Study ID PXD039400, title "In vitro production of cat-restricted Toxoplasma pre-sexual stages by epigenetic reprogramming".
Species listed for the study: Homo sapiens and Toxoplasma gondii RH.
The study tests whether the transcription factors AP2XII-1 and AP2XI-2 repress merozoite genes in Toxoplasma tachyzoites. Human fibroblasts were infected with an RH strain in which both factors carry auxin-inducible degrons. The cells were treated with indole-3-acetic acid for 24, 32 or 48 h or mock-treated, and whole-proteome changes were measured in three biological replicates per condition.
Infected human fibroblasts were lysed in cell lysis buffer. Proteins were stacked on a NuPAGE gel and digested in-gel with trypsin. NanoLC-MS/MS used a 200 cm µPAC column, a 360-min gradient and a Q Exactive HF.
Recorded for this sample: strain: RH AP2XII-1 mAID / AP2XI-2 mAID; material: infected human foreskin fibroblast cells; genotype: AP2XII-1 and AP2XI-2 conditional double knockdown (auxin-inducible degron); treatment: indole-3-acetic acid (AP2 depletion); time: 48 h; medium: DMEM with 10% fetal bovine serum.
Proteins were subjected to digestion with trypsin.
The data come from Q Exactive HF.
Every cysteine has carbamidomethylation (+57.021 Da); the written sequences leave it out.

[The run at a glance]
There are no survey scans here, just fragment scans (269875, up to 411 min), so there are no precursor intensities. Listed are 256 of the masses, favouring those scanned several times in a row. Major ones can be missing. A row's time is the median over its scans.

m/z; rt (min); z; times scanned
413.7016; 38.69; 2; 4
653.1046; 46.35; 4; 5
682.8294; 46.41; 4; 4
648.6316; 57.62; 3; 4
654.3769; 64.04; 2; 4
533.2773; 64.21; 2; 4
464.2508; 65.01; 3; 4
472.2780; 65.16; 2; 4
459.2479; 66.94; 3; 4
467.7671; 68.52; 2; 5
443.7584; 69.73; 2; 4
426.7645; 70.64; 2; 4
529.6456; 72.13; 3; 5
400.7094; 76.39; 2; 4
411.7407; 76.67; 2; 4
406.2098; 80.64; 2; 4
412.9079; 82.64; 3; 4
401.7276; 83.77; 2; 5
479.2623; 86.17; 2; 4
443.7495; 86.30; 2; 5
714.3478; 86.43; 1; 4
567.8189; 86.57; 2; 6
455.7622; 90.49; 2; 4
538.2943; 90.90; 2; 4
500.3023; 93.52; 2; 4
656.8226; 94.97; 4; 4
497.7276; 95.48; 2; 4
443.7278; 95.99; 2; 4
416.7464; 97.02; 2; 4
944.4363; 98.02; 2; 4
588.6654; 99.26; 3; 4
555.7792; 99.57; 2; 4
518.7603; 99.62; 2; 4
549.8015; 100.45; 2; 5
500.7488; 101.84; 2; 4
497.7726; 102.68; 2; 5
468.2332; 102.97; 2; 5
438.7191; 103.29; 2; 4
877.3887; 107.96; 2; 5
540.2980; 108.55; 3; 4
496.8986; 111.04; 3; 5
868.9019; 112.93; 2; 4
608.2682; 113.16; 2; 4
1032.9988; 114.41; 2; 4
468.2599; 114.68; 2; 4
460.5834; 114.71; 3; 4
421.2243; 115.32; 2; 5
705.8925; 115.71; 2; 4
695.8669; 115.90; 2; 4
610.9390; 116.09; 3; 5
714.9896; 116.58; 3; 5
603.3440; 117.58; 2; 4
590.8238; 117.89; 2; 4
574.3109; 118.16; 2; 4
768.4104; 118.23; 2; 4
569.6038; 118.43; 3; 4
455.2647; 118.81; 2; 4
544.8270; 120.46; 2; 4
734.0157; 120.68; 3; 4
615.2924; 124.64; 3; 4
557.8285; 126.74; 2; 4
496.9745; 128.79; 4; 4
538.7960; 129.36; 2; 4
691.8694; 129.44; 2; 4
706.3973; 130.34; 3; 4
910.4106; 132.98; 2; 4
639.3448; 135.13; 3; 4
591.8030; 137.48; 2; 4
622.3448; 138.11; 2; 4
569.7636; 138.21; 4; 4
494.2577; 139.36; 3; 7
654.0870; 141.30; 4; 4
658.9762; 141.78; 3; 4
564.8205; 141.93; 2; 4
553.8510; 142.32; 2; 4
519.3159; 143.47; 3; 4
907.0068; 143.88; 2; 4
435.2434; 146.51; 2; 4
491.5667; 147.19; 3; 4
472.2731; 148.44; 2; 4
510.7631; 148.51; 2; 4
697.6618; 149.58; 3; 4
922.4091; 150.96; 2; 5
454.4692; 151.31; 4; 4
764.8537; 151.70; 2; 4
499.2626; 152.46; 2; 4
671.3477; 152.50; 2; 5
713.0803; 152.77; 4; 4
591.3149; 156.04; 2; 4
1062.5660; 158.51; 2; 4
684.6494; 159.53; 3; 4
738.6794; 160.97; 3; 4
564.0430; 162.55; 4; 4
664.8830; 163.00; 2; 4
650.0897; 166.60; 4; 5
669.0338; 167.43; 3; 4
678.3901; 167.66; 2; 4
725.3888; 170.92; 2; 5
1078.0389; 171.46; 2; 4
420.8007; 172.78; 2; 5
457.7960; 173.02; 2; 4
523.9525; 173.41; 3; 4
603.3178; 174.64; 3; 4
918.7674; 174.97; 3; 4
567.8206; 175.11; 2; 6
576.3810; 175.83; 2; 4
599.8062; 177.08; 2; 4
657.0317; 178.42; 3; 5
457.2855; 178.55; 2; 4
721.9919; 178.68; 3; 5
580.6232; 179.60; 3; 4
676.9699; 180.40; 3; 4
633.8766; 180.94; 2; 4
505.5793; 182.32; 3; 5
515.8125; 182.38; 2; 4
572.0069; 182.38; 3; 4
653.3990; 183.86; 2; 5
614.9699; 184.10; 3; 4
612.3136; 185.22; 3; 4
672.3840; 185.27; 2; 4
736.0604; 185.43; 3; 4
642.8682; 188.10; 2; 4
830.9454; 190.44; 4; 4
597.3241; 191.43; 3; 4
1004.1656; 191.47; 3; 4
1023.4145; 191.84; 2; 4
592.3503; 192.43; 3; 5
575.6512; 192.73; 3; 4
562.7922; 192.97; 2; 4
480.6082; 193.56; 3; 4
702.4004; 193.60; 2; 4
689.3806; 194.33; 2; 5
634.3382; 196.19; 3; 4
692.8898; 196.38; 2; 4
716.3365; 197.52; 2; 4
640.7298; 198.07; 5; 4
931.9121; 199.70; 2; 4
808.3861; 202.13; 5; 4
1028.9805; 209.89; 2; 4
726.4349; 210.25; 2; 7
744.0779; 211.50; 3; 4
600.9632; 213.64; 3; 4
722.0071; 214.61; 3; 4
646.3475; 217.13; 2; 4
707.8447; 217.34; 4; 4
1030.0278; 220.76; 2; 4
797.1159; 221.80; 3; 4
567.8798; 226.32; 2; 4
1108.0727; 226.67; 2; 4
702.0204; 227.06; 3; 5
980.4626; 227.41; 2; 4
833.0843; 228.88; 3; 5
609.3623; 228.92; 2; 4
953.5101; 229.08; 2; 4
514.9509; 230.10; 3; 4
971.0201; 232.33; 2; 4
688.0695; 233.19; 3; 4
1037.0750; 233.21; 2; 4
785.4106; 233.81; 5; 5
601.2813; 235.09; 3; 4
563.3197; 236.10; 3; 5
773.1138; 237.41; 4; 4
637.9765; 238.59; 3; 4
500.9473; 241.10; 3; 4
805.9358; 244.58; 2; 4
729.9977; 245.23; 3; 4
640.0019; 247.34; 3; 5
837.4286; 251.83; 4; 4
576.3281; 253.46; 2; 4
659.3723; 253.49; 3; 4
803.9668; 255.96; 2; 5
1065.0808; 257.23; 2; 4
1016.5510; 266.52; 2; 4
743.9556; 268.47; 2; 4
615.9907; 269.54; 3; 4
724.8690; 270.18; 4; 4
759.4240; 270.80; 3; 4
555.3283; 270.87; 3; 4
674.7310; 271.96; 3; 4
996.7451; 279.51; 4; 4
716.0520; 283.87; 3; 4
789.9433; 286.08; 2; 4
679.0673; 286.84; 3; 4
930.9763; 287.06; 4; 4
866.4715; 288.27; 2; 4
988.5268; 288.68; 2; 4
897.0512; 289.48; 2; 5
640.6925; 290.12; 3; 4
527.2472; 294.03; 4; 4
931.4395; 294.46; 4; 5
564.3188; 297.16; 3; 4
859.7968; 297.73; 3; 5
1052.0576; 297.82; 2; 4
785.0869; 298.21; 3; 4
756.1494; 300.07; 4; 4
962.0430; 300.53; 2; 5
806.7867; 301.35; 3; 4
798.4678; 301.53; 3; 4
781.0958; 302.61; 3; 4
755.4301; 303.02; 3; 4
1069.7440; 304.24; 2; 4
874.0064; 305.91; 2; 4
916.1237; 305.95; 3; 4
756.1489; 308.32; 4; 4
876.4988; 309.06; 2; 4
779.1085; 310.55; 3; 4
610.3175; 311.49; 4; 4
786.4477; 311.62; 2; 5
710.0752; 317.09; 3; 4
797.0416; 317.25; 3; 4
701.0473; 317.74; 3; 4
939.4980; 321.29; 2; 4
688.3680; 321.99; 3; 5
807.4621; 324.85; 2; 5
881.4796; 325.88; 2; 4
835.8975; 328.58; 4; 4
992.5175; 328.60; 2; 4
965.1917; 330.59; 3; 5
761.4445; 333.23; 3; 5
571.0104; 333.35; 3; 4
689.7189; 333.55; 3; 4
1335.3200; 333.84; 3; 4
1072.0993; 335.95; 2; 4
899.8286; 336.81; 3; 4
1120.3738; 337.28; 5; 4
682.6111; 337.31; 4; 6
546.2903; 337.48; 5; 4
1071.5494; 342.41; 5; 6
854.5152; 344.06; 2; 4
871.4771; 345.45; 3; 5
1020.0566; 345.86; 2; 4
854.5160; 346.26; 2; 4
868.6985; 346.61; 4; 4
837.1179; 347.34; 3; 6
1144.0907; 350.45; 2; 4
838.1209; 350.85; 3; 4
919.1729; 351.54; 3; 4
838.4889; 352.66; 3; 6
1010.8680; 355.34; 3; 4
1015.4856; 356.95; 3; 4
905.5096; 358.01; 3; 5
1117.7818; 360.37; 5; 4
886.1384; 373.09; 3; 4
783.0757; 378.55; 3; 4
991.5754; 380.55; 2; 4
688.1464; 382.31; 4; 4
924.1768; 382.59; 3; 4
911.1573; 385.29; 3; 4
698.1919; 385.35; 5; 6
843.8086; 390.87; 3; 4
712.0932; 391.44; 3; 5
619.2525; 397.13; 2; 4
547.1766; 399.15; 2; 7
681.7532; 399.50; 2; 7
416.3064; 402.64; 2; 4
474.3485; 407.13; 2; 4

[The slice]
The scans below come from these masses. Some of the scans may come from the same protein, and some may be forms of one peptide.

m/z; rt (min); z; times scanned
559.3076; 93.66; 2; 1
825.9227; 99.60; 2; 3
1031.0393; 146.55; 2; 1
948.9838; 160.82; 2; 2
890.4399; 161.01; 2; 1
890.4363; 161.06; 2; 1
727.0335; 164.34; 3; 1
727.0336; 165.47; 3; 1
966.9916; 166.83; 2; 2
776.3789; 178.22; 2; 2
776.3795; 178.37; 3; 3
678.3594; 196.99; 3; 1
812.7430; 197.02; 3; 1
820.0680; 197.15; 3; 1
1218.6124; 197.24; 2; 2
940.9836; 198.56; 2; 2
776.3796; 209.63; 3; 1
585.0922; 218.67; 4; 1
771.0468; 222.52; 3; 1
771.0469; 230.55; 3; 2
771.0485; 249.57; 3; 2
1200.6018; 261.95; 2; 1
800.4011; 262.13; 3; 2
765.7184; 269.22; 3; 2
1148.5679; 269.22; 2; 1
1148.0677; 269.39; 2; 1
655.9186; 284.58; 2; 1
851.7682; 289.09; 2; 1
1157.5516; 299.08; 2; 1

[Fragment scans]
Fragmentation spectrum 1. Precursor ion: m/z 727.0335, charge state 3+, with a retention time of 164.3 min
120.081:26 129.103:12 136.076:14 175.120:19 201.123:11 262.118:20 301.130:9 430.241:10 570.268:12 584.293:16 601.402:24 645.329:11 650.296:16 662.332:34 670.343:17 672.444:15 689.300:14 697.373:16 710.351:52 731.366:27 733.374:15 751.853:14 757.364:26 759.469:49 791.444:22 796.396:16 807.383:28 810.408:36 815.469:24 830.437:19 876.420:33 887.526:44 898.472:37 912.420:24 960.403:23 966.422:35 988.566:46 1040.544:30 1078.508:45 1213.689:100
Fragment assignments:
175.120 y1
601.402 y5
672.444 y6
759.469 y7
887.526 y8
988.566 y9
1213.689 y11
262.118 b2
120.081 immonium F
Match: FNLFM[+15.9949]HCPQTQSATIVLR [high, 90%]

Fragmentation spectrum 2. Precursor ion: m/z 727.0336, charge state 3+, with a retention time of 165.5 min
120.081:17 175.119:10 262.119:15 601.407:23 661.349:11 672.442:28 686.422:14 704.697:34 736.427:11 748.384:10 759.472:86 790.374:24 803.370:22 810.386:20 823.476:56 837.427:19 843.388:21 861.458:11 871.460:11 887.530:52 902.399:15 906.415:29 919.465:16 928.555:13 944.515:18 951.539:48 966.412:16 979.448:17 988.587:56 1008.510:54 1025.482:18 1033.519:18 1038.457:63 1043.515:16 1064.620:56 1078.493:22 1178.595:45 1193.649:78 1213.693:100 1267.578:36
Same precursor as scan 1. The peaks in common include scan 1's b2, y1, y5, y6, y7, y8, y9 and y11.
Fragment assignments:
175.119 y1
601.407 y5
672.442 y6
759.472 y7
887.530 y8
988.587 y9
1213.693 y11
262.119 b2
966.412 b7
902.399 b7-64
120.081 immonium F
Match: FNLFM[+15.9949]HCPQTQSATIVLR [high, 90%]

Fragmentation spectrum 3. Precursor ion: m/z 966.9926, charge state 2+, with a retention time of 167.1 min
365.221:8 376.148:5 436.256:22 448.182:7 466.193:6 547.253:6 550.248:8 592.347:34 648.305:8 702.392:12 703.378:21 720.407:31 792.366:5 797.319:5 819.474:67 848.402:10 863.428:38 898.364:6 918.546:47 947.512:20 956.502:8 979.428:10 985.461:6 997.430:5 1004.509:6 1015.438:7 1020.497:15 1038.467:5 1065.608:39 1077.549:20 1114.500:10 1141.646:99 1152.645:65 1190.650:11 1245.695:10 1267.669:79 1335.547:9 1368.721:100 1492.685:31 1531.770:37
Fragment assignments:
365.221 y3
436.256 y4
592.347 y6
720.407 y7
819.474 y8
918.546 y9
1065.608 y10
1152.645 y11
1267.669 y12
1368.721 y13
1531.770 y14
1015.438 b10
1114.500 b11
703.378 y7-17
547.253 b6-18
648.305 b7-18
997.430 b10-18
Match: VTGGSYTDSFVVQGVAFAK [very high, 99%]

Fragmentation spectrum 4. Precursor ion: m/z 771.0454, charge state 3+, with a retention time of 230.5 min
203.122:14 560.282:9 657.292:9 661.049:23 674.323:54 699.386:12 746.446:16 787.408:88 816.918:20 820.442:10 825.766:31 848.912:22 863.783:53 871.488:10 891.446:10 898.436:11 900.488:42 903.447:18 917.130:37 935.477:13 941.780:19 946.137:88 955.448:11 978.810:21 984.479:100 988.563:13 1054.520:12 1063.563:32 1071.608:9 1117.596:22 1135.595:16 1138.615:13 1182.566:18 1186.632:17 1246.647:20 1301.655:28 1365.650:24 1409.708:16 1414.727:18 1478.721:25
Fragment assignments:
820.442 y7
935.477 y8
1135.595 y10
1365.650 y12
1478.721 y13
848.912 y15(2+)
898.436 y16(2+)
1117.596 y10-18
1301.655 y12-64
674.323 y12-18(2+)
1414.727 y13-64
203.122 a2
Match: MVVDAVSMLDDSLDKEM[+15.9949]IGVK [high, 90%]
Likely co-fragmented peptide: IKDYLLLEEEYILNQEQR, charge 3, m/z 770.41; its peaks: y7 900.488, b8 988.563, b10 1246.647, b11 1409.708

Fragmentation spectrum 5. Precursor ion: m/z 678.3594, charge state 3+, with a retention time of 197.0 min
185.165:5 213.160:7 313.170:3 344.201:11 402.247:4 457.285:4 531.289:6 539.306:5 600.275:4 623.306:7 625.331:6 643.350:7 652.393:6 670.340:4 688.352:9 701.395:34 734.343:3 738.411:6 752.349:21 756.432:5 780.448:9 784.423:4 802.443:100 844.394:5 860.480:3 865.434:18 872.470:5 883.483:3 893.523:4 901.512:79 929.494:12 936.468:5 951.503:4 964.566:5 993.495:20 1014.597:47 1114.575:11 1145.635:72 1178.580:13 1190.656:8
Fragment assignments:
623.306 y5
752.349 y6
865.434 y7
936.468 y8
993.495 y9
1178.580 y12
643.350 b6
756.432 b7
688.352 y6-64
734.343 y6-18
872.470 y8-64
929.494 y9-64
1114.575 y12-64
625.331 b6-18
738.411 b7-18
Match: ALQTQTIVGGAGAIEM[+15.9949]ELSK [high, 90%]

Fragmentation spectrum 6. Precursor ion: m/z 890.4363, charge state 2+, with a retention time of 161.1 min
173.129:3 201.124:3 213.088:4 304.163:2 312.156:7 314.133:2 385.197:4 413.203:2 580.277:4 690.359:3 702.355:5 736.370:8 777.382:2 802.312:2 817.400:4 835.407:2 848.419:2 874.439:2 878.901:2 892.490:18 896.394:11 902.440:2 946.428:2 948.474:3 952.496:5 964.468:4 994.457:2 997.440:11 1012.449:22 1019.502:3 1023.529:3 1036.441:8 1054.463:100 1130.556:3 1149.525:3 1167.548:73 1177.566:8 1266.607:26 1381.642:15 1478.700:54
Fragment assignments:
304.163 y2
580.277 y4
736.370 y6
896.394 y7
997.440 y8
1054.463 y9
1167.548 y10
1266.607 y11
1381.642 y12
1478.700 y13
201.124 b2
1149.525 y10-18
173.129 a2
213.088 int PD
312.156 int PDV
314.133 int TPD
413.203 int TPDV
Match: SITPDVLGTCGVFEER [very high, 99%]

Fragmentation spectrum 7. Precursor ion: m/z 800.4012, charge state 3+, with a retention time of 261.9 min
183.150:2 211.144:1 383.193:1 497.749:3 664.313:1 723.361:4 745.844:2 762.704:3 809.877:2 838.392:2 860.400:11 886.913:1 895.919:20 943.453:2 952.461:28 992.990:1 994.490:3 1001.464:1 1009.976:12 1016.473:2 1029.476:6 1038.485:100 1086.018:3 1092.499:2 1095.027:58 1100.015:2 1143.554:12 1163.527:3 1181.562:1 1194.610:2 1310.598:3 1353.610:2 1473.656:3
Fragment assignments:
723.361 y6
838.392 y7
994.490 y8
497.749 y8(2+)
664.313 y11(2+)
745.844 y12(2+)
809.877 y13(2+)
860.400 y14(2+)
895.919 y15(2+)
952.461 y16(2+)
1009.976 y17(2+)
1038.485 y18(2+)
1095.027 y19(2+)
1143.554 y20(2+)
762.704 y20(3+)
211.144 b2
1092.499 y9-17
1163.527 y10-17
1310.598 y11-17
1473.656 y12-17
886.913 y15-18(2+)
943.453 y16-18(2+)
1001.464 y17-17(2+)
1029.476 y18-18(2+)
1086.018 y19-18(2+)
183.150 a2
383.193 int PIGD
Match: LPIGDLATQYFADRDIFCAGR [very high, 99%]

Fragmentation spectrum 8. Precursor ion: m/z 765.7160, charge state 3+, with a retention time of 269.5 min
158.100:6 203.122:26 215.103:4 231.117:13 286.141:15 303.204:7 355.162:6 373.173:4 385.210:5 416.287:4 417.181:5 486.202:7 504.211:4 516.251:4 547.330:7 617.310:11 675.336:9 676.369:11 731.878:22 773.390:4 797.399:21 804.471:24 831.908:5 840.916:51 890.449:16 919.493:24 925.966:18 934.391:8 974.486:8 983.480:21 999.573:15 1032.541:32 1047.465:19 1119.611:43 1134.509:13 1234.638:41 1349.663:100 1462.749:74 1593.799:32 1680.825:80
Relative to scan 4, the neutral mass is about 15.99 Da lighter. Shifted by that mass: scan 4's y7 to 804.471, y8 to 919.493, y10 to 1119.611, y12 to 1349.663, y13 to 1462.749.
Fragment assignments:
303.204 y3
416.287 y4
547.330 y5
676.369 y6
804.471 y7
919.493 y8
1119.611 y10
1234.638 y11
1349.663 y12
675.336 y12(2+)
1462.749 y13
731.878 y13(2+)
1593.799 y14
797.399 y14(2+)
1680.825 y15
840.916 y15(2+)
890.449 y16(2+)
925.966 y17(2+)
983.480 y18(2+)
231.117 b2
516.251 b5
831.908 y15-18(2+)
203.122 a2
215.103 int VD
286.141 int VDA
355.162 int DKE-18
373.173 int DKE
385.210 int VVDA
504.211 int DKEM
Match: MVVDAVSMLDDSLDKEMIGVK [very high, 99%]

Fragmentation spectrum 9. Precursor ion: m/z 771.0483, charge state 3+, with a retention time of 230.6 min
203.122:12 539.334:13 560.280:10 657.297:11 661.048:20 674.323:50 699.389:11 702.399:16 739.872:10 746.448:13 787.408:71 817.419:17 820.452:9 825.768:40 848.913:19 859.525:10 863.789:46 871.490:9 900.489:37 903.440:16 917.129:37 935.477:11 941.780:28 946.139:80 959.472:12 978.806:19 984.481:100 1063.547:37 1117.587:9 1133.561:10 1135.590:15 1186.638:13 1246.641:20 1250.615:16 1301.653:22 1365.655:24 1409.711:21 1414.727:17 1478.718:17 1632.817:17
Same precursor as scan 4 and at about the same time. Shared peaks include that scan's y7, y8, y10, y12, y13 and y15(2+).
Fragment assignments:
820.452 y7
935.477 y8
1135.590 y10
1250.615 y11
1365.655 y12
1478.718 y13
739.872 y13(2+)
848.913 y15(2+)
1117.587 y10-18
1301.653 y12-64
674.323 y12-18(2+)
1414.727 y13-64
203.122 a2
Match: MVVDAVSMLDDSLDKEM[+15.9949]IGVK [high, 90%]
Likely co-fragmented peptide: IKDYLLLEEEYILNQEQR, charge 3, m/z 770.41; its peaks: b7 859.525, y8 1063.547, b10 1246.641, b11 1409.711

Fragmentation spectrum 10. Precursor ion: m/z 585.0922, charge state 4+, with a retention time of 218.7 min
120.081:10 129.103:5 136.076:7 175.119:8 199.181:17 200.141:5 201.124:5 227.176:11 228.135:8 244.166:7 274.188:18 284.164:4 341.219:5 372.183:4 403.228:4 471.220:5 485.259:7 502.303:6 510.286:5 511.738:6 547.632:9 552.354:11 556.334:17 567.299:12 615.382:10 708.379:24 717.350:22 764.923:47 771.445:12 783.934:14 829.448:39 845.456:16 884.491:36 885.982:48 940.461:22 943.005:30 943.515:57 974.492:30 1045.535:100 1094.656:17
Fragment assignments:
175.119 y1
274.188 y2
403.228 y3
717.350 y6
845.456 y7
974.492 y8
1045.535 y9
708.379 y12(2+)
764.923 y13(2+)
510.286 y13(3+)
829.448 y14(2+)
885.982 y15(2+)
943.005 y16(2+)
227.176 b2
199.181 a2
200.141 int KA
228.135 int LN
341.219 int LLN
485.259 int LELE
943.515 y16(2+) M+1
Match: ILLLNLELELKAEKENAEVR [very high, 99%]

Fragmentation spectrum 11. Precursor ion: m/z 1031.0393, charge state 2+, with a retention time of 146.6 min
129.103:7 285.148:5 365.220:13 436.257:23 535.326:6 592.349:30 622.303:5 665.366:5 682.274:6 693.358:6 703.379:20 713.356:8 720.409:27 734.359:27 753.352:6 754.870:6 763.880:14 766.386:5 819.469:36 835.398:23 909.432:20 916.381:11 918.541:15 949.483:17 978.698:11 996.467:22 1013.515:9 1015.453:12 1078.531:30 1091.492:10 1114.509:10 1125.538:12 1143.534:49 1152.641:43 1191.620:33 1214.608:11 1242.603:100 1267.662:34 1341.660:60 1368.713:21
Against scan 3, the neutral mass is about 128.09 Da heavier. The peaks in common include scan 3's y4, y6, y7, y8, y9, y11, y12 and y13. Moved by the same mass: scan 3's b10 to 1143.534 (b11 here), b11 to 1242.603 (b12 here).
Fragment assignments:
365.220 y3
436.257 y4
535.326 y5
592.349 y6
720.409 y7
819.469 y8
918.541 y9
1152.641 y11
1267.662 y12
1368.713 y13
766.386 y14(2+)
693.358 b7
909.432 b9
996.467 b10
1143.534 b11
1242.603 b12
1341.660 b13
763.880 b15(2+)
129.103 y1-18
703.379 y7-17
1125.538 b11-18
754.870 b15-18(2+)
949.483 b19-17(2+)
665.366 a7
1214.608 a12
Match: KVTGGSYTDSFVVQGVAFAK [very high, 99%]

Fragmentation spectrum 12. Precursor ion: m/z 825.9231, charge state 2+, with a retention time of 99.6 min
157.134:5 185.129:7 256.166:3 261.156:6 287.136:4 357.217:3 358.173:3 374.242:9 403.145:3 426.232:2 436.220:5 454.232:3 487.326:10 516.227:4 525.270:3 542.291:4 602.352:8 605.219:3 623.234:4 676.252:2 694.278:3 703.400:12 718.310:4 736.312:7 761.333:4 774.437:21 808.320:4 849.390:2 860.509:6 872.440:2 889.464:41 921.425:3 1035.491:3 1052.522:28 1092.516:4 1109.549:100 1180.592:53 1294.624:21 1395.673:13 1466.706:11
Fragment assignments:
261.156 y2
374.242 y3
487.326 y4
602.352 y5
703.400 y6
774.437 y7
889.464 y8
1052.522 y9
1109.549 y10
1180.592 y11
1294.624 y12
1395.673 y13
1466.706 y14
185.129 b2
256.166 b3
357.217 b4
542.291 b6
872.440 y8-17
1092.516 y10-17
454.232 b5-17
525.270 b6-17
157.134 a2
287.136 int ATN
358.173 int ATNA
403.145 int DATD
Match: ALATNAGYDATDILNK [very high, 99%]

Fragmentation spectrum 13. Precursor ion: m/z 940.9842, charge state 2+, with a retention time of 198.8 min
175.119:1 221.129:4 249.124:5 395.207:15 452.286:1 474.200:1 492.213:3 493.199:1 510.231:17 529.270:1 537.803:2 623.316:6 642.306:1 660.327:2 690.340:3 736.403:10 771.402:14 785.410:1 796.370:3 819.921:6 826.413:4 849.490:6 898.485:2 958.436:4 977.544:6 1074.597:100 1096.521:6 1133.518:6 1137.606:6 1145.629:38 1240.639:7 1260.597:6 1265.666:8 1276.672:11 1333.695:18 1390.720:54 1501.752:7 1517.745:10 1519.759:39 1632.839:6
Fragment assignments:
175.119 y1
395.207 y3
510.231 y4
623.316 y5
736.403 y6
849.490 y7
977.544 y8
1074.597 y9
537.803 y9(2+)
1145.629 y10
1276.672 y11
1333.695 y12
1390.720 y13
1519.759 y14
1632.839 y15
249.124 b2
1501.752 y14-18
1240.639 b12-18
221.129 a2
452.286 int PQIL
Match: TFIEGGMAPQILIN[+0.9840]GYR [very high, 99%]

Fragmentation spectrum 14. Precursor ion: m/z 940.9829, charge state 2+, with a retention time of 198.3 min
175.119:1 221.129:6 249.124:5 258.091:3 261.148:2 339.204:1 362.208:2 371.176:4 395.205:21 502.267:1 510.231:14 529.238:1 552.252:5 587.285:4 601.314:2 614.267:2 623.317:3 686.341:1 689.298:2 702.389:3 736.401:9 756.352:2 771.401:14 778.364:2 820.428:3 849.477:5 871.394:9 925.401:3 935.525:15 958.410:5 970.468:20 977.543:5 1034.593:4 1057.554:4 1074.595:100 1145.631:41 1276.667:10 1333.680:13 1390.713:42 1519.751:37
Same precursor as scan 13. The peaks in common include that scan's y6, y7, y8, y9, y10, y11, y13 and y14.
Fragment assignments:
175.119 y1
395.205 y3
510.231 y4
623.317 y5
736.401 y6
849.477 y7
977.543 y8
1074.595 y9
1145.631 y10
1276.667 y11
1390.713 y13
1519.751 y14
249.124 b2
362.208 b3
587.285 b6-18
221.129 a2
339.204 int PQI
Match: TFIEGGMAPQILIN[+0.9840]GYR [very high, 99%]

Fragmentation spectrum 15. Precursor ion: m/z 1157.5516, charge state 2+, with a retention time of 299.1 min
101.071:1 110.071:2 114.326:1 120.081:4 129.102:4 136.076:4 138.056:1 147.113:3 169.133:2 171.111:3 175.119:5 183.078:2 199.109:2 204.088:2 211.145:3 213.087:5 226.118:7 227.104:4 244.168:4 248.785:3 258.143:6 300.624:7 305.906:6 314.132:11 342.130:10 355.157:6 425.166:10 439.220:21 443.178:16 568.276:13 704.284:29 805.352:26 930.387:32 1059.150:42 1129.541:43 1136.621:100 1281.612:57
Fragment assignments:
147.113 y1
439.220 y3
1281.612 y10
199.109 b2
314.132 b3
443.178 b4
805.352 b7
129.102 y1-18
258.143 y2-18
425.166 b4-18
171.111 a2
342.130 int PDE
101.071 immonium Q
136.076 immonium Y
Match: TPDEYQAIIDAEWDIIYEK via the M+2 peak [moderate, 80%]; else TPDEYQ[+0.9840]AIIDAEWDIIYEK via the M+1 peak [very low, 10%]
Either deamidation, or the instrument picked a heavier isotope.

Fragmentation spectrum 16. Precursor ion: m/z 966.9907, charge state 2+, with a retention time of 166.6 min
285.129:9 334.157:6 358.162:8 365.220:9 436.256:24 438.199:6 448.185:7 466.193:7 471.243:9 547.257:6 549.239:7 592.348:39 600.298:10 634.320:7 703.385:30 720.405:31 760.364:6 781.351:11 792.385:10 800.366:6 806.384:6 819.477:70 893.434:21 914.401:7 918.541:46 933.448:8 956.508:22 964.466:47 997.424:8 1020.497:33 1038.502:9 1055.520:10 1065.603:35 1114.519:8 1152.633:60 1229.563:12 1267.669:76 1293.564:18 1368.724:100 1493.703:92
The same precursor as scan 3. Recurring here: that scan's y6, y7, y8, y9, y10, y11, y12 and y13.
Fragment assignments:
365.220 y3
436.256 y4
592.348 y6
720.405 y7
819.477 y8
918.541 y9
1065.603 y10
1152.633 y11
1267.669 y12
1368.724 y13
781.351 b8
1114.519 b11
703.385 y7-17
547.257 b6-18
997.424 b10-18
Match: VTGGSYTDSFVVQGVAFAK [very high, 99%]

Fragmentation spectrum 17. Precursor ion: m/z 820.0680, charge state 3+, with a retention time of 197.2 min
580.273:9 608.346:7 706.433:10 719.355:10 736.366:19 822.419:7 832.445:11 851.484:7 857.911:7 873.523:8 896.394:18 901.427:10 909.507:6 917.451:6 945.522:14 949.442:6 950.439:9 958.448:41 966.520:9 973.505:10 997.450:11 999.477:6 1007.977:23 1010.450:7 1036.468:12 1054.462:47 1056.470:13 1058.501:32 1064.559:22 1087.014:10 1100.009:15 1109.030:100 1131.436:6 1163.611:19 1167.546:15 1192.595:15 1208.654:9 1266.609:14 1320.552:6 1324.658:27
Against scan 6, this peptide measures about 678.32 Da heavier. Recurring here: scan 6's y4, y6, y7, y8, y9, y10 and y11.
Fragment assignments:
580.273 y4
736.366 y6
896.394 y7
997.450 y8
1054.462 y9
1167.546 y10
1266.609 y11
857.911 y15(2+)
901.427 y16(2+)
958.448 y17(2+)
1007.977 y18(2+)
1058.501 y19(2+)
1109.030 y20(2+)
1192.595 b11
1036.468 y9-18
949.442 y17-18(2+)
999.477 y18-17(2+)
1100.009 y20-18(2+)
Match: IQTTVNSITPDVLGTCGVFEER, carrying a sodium ion in place of a proton (+21.982 Da) at an undetermined site [high, 90%]

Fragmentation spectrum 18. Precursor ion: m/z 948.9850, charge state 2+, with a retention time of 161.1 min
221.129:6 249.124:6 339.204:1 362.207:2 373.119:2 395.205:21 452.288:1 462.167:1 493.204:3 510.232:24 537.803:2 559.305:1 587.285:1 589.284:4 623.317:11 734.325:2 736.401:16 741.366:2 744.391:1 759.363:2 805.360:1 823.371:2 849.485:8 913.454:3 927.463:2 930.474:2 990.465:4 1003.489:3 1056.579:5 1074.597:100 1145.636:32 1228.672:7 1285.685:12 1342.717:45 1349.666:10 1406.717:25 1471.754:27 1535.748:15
Relative to scan 13, this peptide measures about 16.00 Da heavier. Shared peaks include scan 13's y3, y4, y5, y6, y7, y9, y9(2+) and y10. Shifted by that mass: scan 13's y13 to 1406.717, y14 to 1535.748.
Fragment assignments:
395.205 y3
510.232 y4
623.317 y5
736.401 y6
849.485 y7
1074.597 y9
537.803 y9(2+)
1145.636 y10
1406.717 y13
1535.748 y14
249.124 b2
362.207 b3
823.371 b8
493.204 y4-17
1228.672 y11-64
1342.717 y13-64
1471.754 y14-64
587.285 b6-18
734.325 b7-18
805.360 b8-18
221.129 a2
339.204 int PQI
452.288 int PQIL
Match: TFIEGGM[+15.9949]APQILIN[+0.9840]GYR [very high, 99%]

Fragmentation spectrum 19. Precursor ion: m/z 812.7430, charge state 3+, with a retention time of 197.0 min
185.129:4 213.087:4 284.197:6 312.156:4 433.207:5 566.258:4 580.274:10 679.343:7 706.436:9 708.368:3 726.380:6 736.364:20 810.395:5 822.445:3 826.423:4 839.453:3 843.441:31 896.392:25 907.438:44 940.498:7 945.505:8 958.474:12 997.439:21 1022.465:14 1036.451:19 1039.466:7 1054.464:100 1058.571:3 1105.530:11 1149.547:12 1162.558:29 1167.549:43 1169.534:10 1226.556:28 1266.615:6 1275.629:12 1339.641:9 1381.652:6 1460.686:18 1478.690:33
Compared with scan 17, the neutral mass is about 21.97 Da lighter. The peaks in common include that scan's y4, y6, y7, y8, y9, y10 and y11.
Fragment assignments:
433.207 y3
580.274 y4
679.343 y5
736.364 y6
896.392 y7
997.439 y8
1054.464 y9
1167.549 y10
1266.615 y11
1381.652 y12
1478.690 y13
1036.451 y9-18
1149.547 y10-18
1460.686 y13-18
726.380 b7-18
213.087 int PD
312.156 int PDV
Match: IQTTVNSITPDVLGTCGVFEER [very high, 99%]
Likely co-fragmented peptide: AIVLGFDPMLNSM[+15.9949]AK, charge 2, m/z 811.92; its peaks: b2 185.129, b3 284.197, y5 566.258, y8 907.438, y9 1022.465, y10 1169.534, y11 1226.556, y12 1339.641

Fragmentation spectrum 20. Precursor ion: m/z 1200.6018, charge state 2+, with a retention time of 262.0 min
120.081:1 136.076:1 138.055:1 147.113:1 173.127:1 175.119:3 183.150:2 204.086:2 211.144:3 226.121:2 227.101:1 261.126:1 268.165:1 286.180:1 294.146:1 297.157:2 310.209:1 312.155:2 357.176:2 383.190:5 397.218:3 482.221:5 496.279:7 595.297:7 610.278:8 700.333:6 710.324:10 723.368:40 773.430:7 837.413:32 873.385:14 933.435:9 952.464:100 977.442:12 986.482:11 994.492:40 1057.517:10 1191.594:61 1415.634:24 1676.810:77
Fragment assignments:
175.119 y1
610.278 y5
723.368 y6
994.492 y8
952.464 y16(2+)
211.144 b2
496.279 b5
183.150 a2
1191.594 parent-17(2+)
268.165 int PIG
357.176 int GDLA
383.190 int PIGD
120.081 immonium F
136.076 immonium Y
Match: LPIGDLATQYFADRDIFCAGR via the M+1 peak [high, 90%]

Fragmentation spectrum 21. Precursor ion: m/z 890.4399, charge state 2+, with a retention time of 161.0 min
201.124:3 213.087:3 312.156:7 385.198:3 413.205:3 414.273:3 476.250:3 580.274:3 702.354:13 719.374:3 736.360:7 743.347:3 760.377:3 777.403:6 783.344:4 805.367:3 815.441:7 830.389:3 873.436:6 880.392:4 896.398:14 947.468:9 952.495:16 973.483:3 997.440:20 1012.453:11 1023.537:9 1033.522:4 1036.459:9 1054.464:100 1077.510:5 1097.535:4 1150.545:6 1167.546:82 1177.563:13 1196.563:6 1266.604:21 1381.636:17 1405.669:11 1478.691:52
Same precursor as scan 6 and at about the same time. The peaks in common include scan 6's y6, y7, y8, y9, y10, y11, y12 and y13.
Fragment assignments:
580.274 y4
736.360 y6
896.398 y7
997.440 y8
1054.464 y9
1167.546 y10
1266.604 y11
1381.636 y12
1478.691 y13
201.124 b2
1036.459 y9-18
213.087 int PD
312.156 int PDV
413.205 int TPDV
Match: SITPDVLGTCGVFEER [very high, 99%]

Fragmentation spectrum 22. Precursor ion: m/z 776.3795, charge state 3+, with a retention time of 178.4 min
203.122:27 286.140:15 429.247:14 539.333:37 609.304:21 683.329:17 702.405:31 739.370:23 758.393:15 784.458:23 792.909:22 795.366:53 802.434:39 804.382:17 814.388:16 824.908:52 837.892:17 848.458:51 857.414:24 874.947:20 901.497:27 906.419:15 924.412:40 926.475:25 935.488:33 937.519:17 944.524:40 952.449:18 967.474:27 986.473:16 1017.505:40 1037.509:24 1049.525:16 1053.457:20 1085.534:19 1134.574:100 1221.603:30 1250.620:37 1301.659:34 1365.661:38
Fragment assignments:
935.488 y8
1250.620 y11
1365.661 y12
683.329 y12(2+)
802.434 y7-18
1301.659 y12-64
804.382 y14-18(2+)
203.122 a2
Match: MVVDAVSM[+15.9949]LDDSLDKEM[+15.9949]IGVK [very low, 35%]; else M[+15.9949]VVDAVSMLDDSLDKEM[+15.9949]IGVK [very low, 25%]
The site of the modification is ambiguous.

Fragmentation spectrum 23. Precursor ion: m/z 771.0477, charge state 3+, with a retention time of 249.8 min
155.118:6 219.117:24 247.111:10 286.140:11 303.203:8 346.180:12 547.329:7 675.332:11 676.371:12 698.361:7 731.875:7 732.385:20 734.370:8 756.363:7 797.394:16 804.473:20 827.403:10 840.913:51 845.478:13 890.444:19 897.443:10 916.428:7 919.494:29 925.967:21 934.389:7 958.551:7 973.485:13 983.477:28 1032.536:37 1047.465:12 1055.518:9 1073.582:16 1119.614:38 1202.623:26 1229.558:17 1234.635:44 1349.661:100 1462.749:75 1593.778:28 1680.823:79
Compared with scan 8, the neutral mass is about 16.00 Da heavier. Recurring here: scan 8's y13(2+), y14, y14(2+), y15, y15(2+), y16(2+), y17(2+) and y18(2+). Shifted by that mass: that scan's b2 to 247.111.
Fragment assignments:
303.203 y3
547.329 y5
676.371 y6
804.473 y7
919.494 y8
1119.614 y10
1234.635 y11
1349.661 y12
675.332 y12(2+)
1462.749 y13
731.875 y13(2+)
1593.778 y14
797.394 y14(2+)
1680.823 y15
840.913 y15(2+)
890.444 y16(2+)
925.967 y17(2+)
983.477 y18(2+)
247.111 b2
346.180 b3
219.117 a2
286.140 int VDA
Match: M[+15.9949]VVDAVSMLDDSLDKEMIGVK [very high, 99%]

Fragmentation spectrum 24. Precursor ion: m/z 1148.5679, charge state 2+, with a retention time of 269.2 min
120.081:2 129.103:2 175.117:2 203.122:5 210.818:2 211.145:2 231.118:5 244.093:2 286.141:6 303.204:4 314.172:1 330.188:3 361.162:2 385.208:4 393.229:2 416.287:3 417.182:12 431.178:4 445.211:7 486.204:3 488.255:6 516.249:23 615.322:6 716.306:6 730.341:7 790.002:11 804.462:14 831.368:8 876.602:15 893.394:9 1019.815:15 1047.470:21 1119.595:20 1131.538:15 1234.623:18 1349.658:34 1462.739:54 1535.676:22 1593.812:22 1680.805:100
Fragment assignments:
303.204 y3
416.287 y4
804.462 y7
1119.595 y10
1234.623 y11
1349.658 y12
1462.739 y13
1593.812 y14
1680.805 y15
231.118 b2
330.188 b3
445.211 b4
516.249 b5
615.322 b6
129.103 y1-18
203.122 a2
488.255 a5
286.141 int VDA
314.172 int VVD
385.208 int VVDA
431.178 int LDDS
Match: MVVDAVSMLDDSLDKEMIGVK via the M+1 peak [very high, 99%]

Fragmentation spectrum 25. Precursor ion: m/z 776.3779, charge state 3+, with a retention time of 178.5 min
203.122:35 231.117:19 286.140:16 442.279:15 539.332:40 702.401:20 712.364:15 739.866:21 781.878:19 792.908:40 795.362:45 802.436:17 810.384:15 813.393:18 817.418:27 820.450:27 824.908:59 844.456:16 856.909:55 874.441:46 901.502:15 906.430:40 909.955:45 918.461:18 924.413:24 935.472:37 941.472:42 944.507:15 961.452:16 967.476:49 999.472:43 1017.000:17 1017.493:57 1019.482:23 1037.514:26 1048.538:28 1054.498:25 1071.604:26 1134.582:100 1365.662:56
Relative to scan 9, the neutral mass is about 15.99 Da heavier. Recurring here: scan 9's y7, y8, y12 and y13(2+). Shifted by that mass, divided by the ion's charge: scan 9's y15(2+) to 856.909.
Fragment assignments:
820.450 y7
935.472 y8
1365.662 y12
739.866 y13(2+)
813.393 y14(2+)
856.909 y15(2+)
906.430 y16(2+)
999.472 y18(2+)
231.117 b2
802.436 y7-18
918.461 y8-17
1071.604 y10-64
824.908 y15-64(2+)
874.441 y16-64(2+)
967.476 y18-64(2+)
203.122 a2
286.140 int VDA
Match: MVVDAVSM[+15.9949]LDDSLDKEM[+15.9949]IGVK [high, 90%]

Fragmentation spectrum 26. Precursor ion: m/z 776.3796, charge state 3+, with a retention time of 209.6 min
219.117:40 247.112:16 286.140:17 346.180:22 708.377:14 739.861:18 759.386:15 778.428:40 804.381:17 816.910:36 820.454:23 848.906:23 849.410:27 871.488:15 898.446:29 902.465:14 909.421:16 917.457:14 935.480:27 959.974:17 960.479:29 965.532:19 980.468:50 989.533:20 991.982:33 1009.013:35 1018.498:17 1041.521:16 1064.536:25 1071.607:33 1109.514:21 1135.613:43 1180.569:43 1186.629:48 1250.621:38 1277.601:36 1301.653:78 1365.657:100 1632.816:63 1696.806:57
Same precursor as scan 25, but 31 min later. A modification may sit on another residue here, which would move the fragments between the two sites. Recurring here: scan 25's y7, y8, y12 and y13(2+).
Fragment assignments:
820.454 y7
935.480 y8
1135.613 y10
1250.621 y11
1365.657 y12
739.861 y13(2+)
1696.806 y15
848.906 y15(2+)
898.446 y16(2+)
247.112 b2
346.180 b3
871.488 y8-64
1071.607 y10-64
1186.629 y11-64
1301.653 y12-64
1632.816 y15-64
816.910 y15-64(2+)
219.117 a2
286.140 int VDA
849.410 y15(2+) M+1
Match: M[+15.9949]VVDAVSMLDDSLDKEM[+15.9949]IGVK [very high, 99%]

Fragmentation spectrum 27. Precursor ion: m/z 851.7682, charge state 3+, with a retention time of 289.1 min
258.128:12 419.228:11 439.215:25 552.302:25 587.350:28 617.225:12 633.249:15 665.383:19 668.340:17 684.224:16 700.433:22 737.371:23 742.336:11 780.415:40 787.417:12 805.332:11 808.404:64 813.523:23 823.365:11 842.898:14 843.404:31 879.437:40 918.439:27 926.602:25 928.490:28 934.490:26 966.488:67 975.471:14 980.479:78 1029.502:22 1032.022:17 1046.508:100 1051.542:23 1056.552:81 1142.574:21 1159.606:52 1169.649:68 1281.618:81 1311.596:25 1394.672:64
Fragment assignments:
439.215 y3
552.302 y4
665.383 y5
780.415 y6
966.488 y7
1281.618 y10
1394.672 y11
975.471 b8
1046.508 b9
1159.606 b10
1029.502 b9-17
1142.574 b10-17
633.249 int PDEYQ
Match: LKTPDEYQAIIDAEWDIIYEK [high, 90%]
Likely co-fragmented peptide: LCYVALDFEQEMATAASSSSLEK, charge 3, m/z 850.73; its peaks: y8 808.404, y9 879.437, y10 980.479, y13 1311.596

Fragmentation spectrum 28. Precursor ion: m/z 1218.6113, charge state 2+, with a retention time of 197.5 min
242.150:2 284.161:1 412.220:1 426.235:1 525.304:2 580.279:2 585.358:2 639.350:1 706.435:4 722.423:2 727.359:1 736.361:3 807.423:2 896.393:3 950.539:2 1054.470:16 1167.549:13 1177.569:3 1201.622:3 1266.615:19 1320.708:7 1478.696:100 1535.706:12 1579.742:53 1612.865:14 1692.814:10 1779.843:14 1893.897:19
The same neutral mass as scan 19, at another charge and at about the same time. The peaks in common include scan 19's y4, y6, y7, y9, y10, y11 and y13.
Fragment assignments:
580.279 y4
736.361 y6
896.393 y7
1054.470 y9
1167.549 y10
1266.615 y11
1478.696 y13
1579.742 y14
1692.814 y15
1779.843 y16
1893.897 y17
242.150 b2
426.235 b4-18
525.304 b5-18
639.350 b6-18
727.359 b7-17
Match: IQTTVNSITPDVLGTCGVFEER [very high, 99%]

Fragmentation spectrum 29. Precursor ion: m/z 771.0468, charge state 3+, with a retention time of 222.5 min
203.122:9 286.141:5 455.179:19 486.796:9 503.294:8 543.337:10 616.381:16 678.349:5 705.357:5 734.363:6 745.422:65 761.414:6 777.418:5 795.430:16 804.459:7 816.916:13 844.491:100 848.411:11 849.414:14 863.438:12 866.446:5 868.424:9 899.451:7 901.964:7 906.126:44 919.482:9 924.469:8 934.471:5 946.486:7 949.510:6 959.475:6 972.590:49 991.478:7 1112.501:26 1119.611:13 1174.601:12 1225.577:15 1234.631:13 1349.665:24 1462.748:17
Same precursor as scan 23, but 27 min earlier. A modification may sit on another residue here, which would move the fragments between the two sites. The peaks in common include that scan's y7, y10, y11, y12 and y13.
Fragment assignments:
804.459 y7
1119.611 y10
1234.631 y11
1349.665 y12
1462.748 y13
991.478 y18(2+)
959.475 y18-64(2+)
203.122 a2
Match: MVVDAVSM[+15.9949]LDDSLDKEMIGVK [moderate, 75%]; else M[+15.9949]VVDAVSMLDDSLDKEMIGVK [very low, 10%]
The site of the modification is ambiguous.

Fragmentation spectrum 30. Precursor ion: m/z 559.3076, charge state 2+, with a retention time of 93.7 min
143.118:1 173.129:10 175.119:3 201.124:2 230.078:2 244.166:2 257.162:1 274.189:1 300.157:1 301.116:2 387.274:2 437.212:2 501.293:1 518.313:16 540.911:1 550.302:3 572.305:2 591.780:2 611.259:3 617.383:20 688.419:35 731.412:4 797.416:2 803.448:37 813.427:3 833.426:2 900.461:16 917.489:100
Fragment assignments:
175.119 y1
274.189 y2
387.274 y3
518.313 y4
617.383 y5
688.419 y6
803.448 y7
917.489 y8
201.124 b2
257.162 y2-17
900.461 y8-17
173.129 a2
550.302 parent-18(2+)
230.078 int ND
301.116 int NDA
Match: SLNDAVMIVR [very high, 99%]

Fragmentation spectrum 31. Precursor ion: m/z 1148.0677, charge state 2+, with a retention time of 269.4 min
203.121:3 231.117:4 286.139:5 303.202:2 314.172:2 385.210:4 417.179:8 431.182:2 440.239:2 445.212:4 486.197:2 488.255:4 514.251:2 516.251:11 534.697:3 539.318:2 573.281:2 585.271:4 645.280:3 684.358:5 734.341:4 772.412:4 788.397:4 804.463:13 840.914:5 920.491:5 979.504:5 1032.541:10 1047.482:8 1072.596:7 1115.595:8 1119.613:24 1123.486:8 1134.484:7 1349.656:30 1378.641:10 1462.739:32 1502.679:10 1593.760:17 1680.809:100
The same neutral mass as scan 8, at another charge and at about the same time. Shared peaks include that scan's b5, y3, y7, y10, y12, y13, y15 and y15(2+).
Fragment assignments:
303.202 y3
804.463 y7
1119.613 y10
1349.656 y12
1462.739 y13
1593.760 y14
1680.809 y15
840.914 y15(2+)
231.117 b2
445.212 b4
516.251 b5
788.397 y14-18(2+)
203.121 a2
488.255 a5
286.139 int VDA
314.172 int VVD
385.210 int VVDA
Match: MVVDAVSMLDDSLDKEMIGVK [very high, 99%]

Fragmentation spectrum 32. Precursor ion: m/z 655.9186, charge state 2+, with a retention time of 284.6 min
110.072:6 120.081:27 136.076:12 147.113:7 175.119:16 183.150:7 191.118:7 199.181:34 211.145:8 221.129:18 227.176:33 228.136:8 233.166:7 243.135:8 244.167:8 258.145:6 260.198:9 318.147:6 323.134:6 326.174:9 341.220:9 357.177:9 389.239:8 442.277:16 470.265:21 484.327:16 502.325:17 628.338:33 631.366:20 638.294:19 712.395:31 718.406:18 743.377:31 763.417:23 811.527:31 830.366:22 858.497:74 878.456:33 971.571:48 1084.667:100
Fragment assignments:
147.113 y1
260.198 y2
389.239 y3
502.325 y4
631.366 y5
858.497 y7
971.571 y8
1084.667 y9
227.176 b2
199.181 a2
228.136 int LN
243.135 int LE
341.220 int LLN
357.177 int NLE
470.265 int LNLE
Match: ILLLNLELELK [very high, 99%]

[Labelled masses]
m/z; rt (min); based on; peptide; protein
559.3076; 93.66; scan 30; SLNDAVMIVR; T-complex protein 1 subunit eta (A0A125YFZ4)
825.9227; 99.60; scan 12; ALATNAGYDATDILNK; T-complex protein 1 subunit eta (A0A125YFZ4)
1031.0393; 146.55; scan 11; KVTGGSYTDSFVVQGVAFAK; T-complex protein 1 subunit eta (A0A125YFZ4)
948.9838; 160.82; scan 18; TFIEGGM[+15.9949]APQILIN[+0.9840]GYR; T-complex protein 1 subunit eta (A0A125YFZ4)
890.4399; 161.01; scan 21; SITPDVLGTCGVFEER; T-complex protein 1 subunit eta (A0A125YFZ4)
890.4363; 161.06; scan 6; SITPDVLGTCGVFEER; T-complex protein 1 subunit eta (A0A125YFZ4)
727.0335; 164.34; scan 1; FNLFM[+15.9949]HCPQTQSATIVLR; T-complex protein 1 subunit eta (A0A125YFZ4)
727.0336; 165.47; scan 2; FNLFM[+15.9949]HCPQTQSATIVLR; T-complex protein 1 subunit eta (A0A125YFZ4)
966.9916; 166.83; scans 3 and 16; VTGGSYTDSFVVQGVAFAK; T-complex protein 1 subunit eta (A0A125YFZ4)
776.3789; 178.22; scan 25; MVVDAVSM[+15.9949]LDDSLDKEM[+15.9949]IGVK; T-complex protein 1 subunit eta (A0A125YFZ4)
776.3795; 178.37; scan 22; MVVDAVSM[+15.9949]LDDSLDKEM[+15.9949]IGVK (only a guess); T-complex protein 1 subunit eta (A0A125YFZ4), if the peptide is right
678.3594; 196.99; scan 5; ALQTQTIVGGAGAIEM[+15.9949]ELSK; T-complex protein 1 subunit eta (A0A125YFZ4)
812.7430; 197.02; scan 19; IQTTVNSITPDVLGTCGVFEER; T-complex protein 1 subunit eta (A0A125YFZ4)
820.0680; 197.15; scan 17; IQTTVNSITPDVLGTCGVFEER, carrying a sodium ion in place of a proton (+21.982 Da) at an undetermined site; T-complex protein 1 subunit eta (A0A125YFZ4)
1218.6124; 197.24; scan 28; IQTTVNSITPDVLGTCGVFEER; T-complex protein 1 subunit eta (A0A125YFZ4)
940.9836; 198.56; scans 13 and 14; TFIEGGMAPQILIN[+0.9840]GYR; T-complex protein 1 subunit eta (A0A125YFZ4)
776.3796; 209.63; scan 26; M[+15.9949]VVDAVSMLDDSLDKEM[+15.9949]IGVK; T-complex protein 1 subunit eta (A0A125YFZ4)
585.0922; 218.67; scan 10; ILLLNLELELKAEKENAEVR; T-complex protein 1 subunit eta (A0A125YFZ4)
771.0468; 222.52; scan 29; MVVDAVSM[+15.9949]LDDSLDKEMIGVK (site uncertain); T-complex protein 1 subunit eta (A0A125YFZ4)
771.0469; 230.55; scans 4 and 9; MVVDAVSMLDDSLDKEM[+15.9949]IGVK; T-complex protein 1 subunit eta (A0A125YFZ4)
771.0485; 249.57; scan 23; M[+15.9949]VVDAVSMLDDSLDKEMIGVK; T-complex protein 1 subunit eta (A0A125YFZ4)
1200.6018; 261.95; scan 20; LPIGDLATQYFADRDIFCAGR via the M+1 peak; T-complex protein 1 subunit eta (A0A125YFZ4)
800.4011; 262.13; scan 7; LPIGDLATQYFADRDIFCAGR; T-complex protein 1 subunit eta (A0A125YFZ4)
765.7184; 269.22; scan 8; MVVDAVSMLDDSLDKEMIGVK; T-complex protein 1 subunit eta (A0A125YFZ4)
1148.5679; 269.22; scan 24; MVVDAVSMLDDSLDKEMIGVK via the M+1 peak; T-complex protein 1 subunit eta (A0A125YFZ4)
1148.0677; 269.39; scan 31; MVVDAVSMLDDSLDKEMIGVK; T-complex protein 1 subunit eta (A0A125YFZ4)
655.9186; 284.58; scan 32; ILLLNLELELK; T-complex protein 1 subunit eta (A0A125YFZ4)
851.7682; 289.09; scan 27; LKTPDEYQAIIDAEWDIIYEK; T-complex protein 1 subunit eta (A0A125YFZ4)
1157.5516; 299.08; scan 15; TPDEYQAIIDAEWDIIYEK via the M+2 peak (uncertain); T-complex protein 1 subunit eta (A0A125YFZ4)

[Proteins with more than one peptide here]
- Scans 1, 2, 3, 4, 5, 6, 7, 8, 9, 10, 11, 12, 13, 14, 15, 16, 17, 18, 19, 20, 21, 23, 24, 25, 26, 27, 28, 29, 30, 31 and 32: 15 peptides of T-complex protein 1 subunit eta (BN1205_054440, A0A125YFZ4, Toxoplasma gondii). These scans cover residues 112-128, 180-220, 239-279, 295-315, 332-353, 360-377, 390-399, 401-420 and 450-465 of its 546 residues. Scan 22 may belong here too.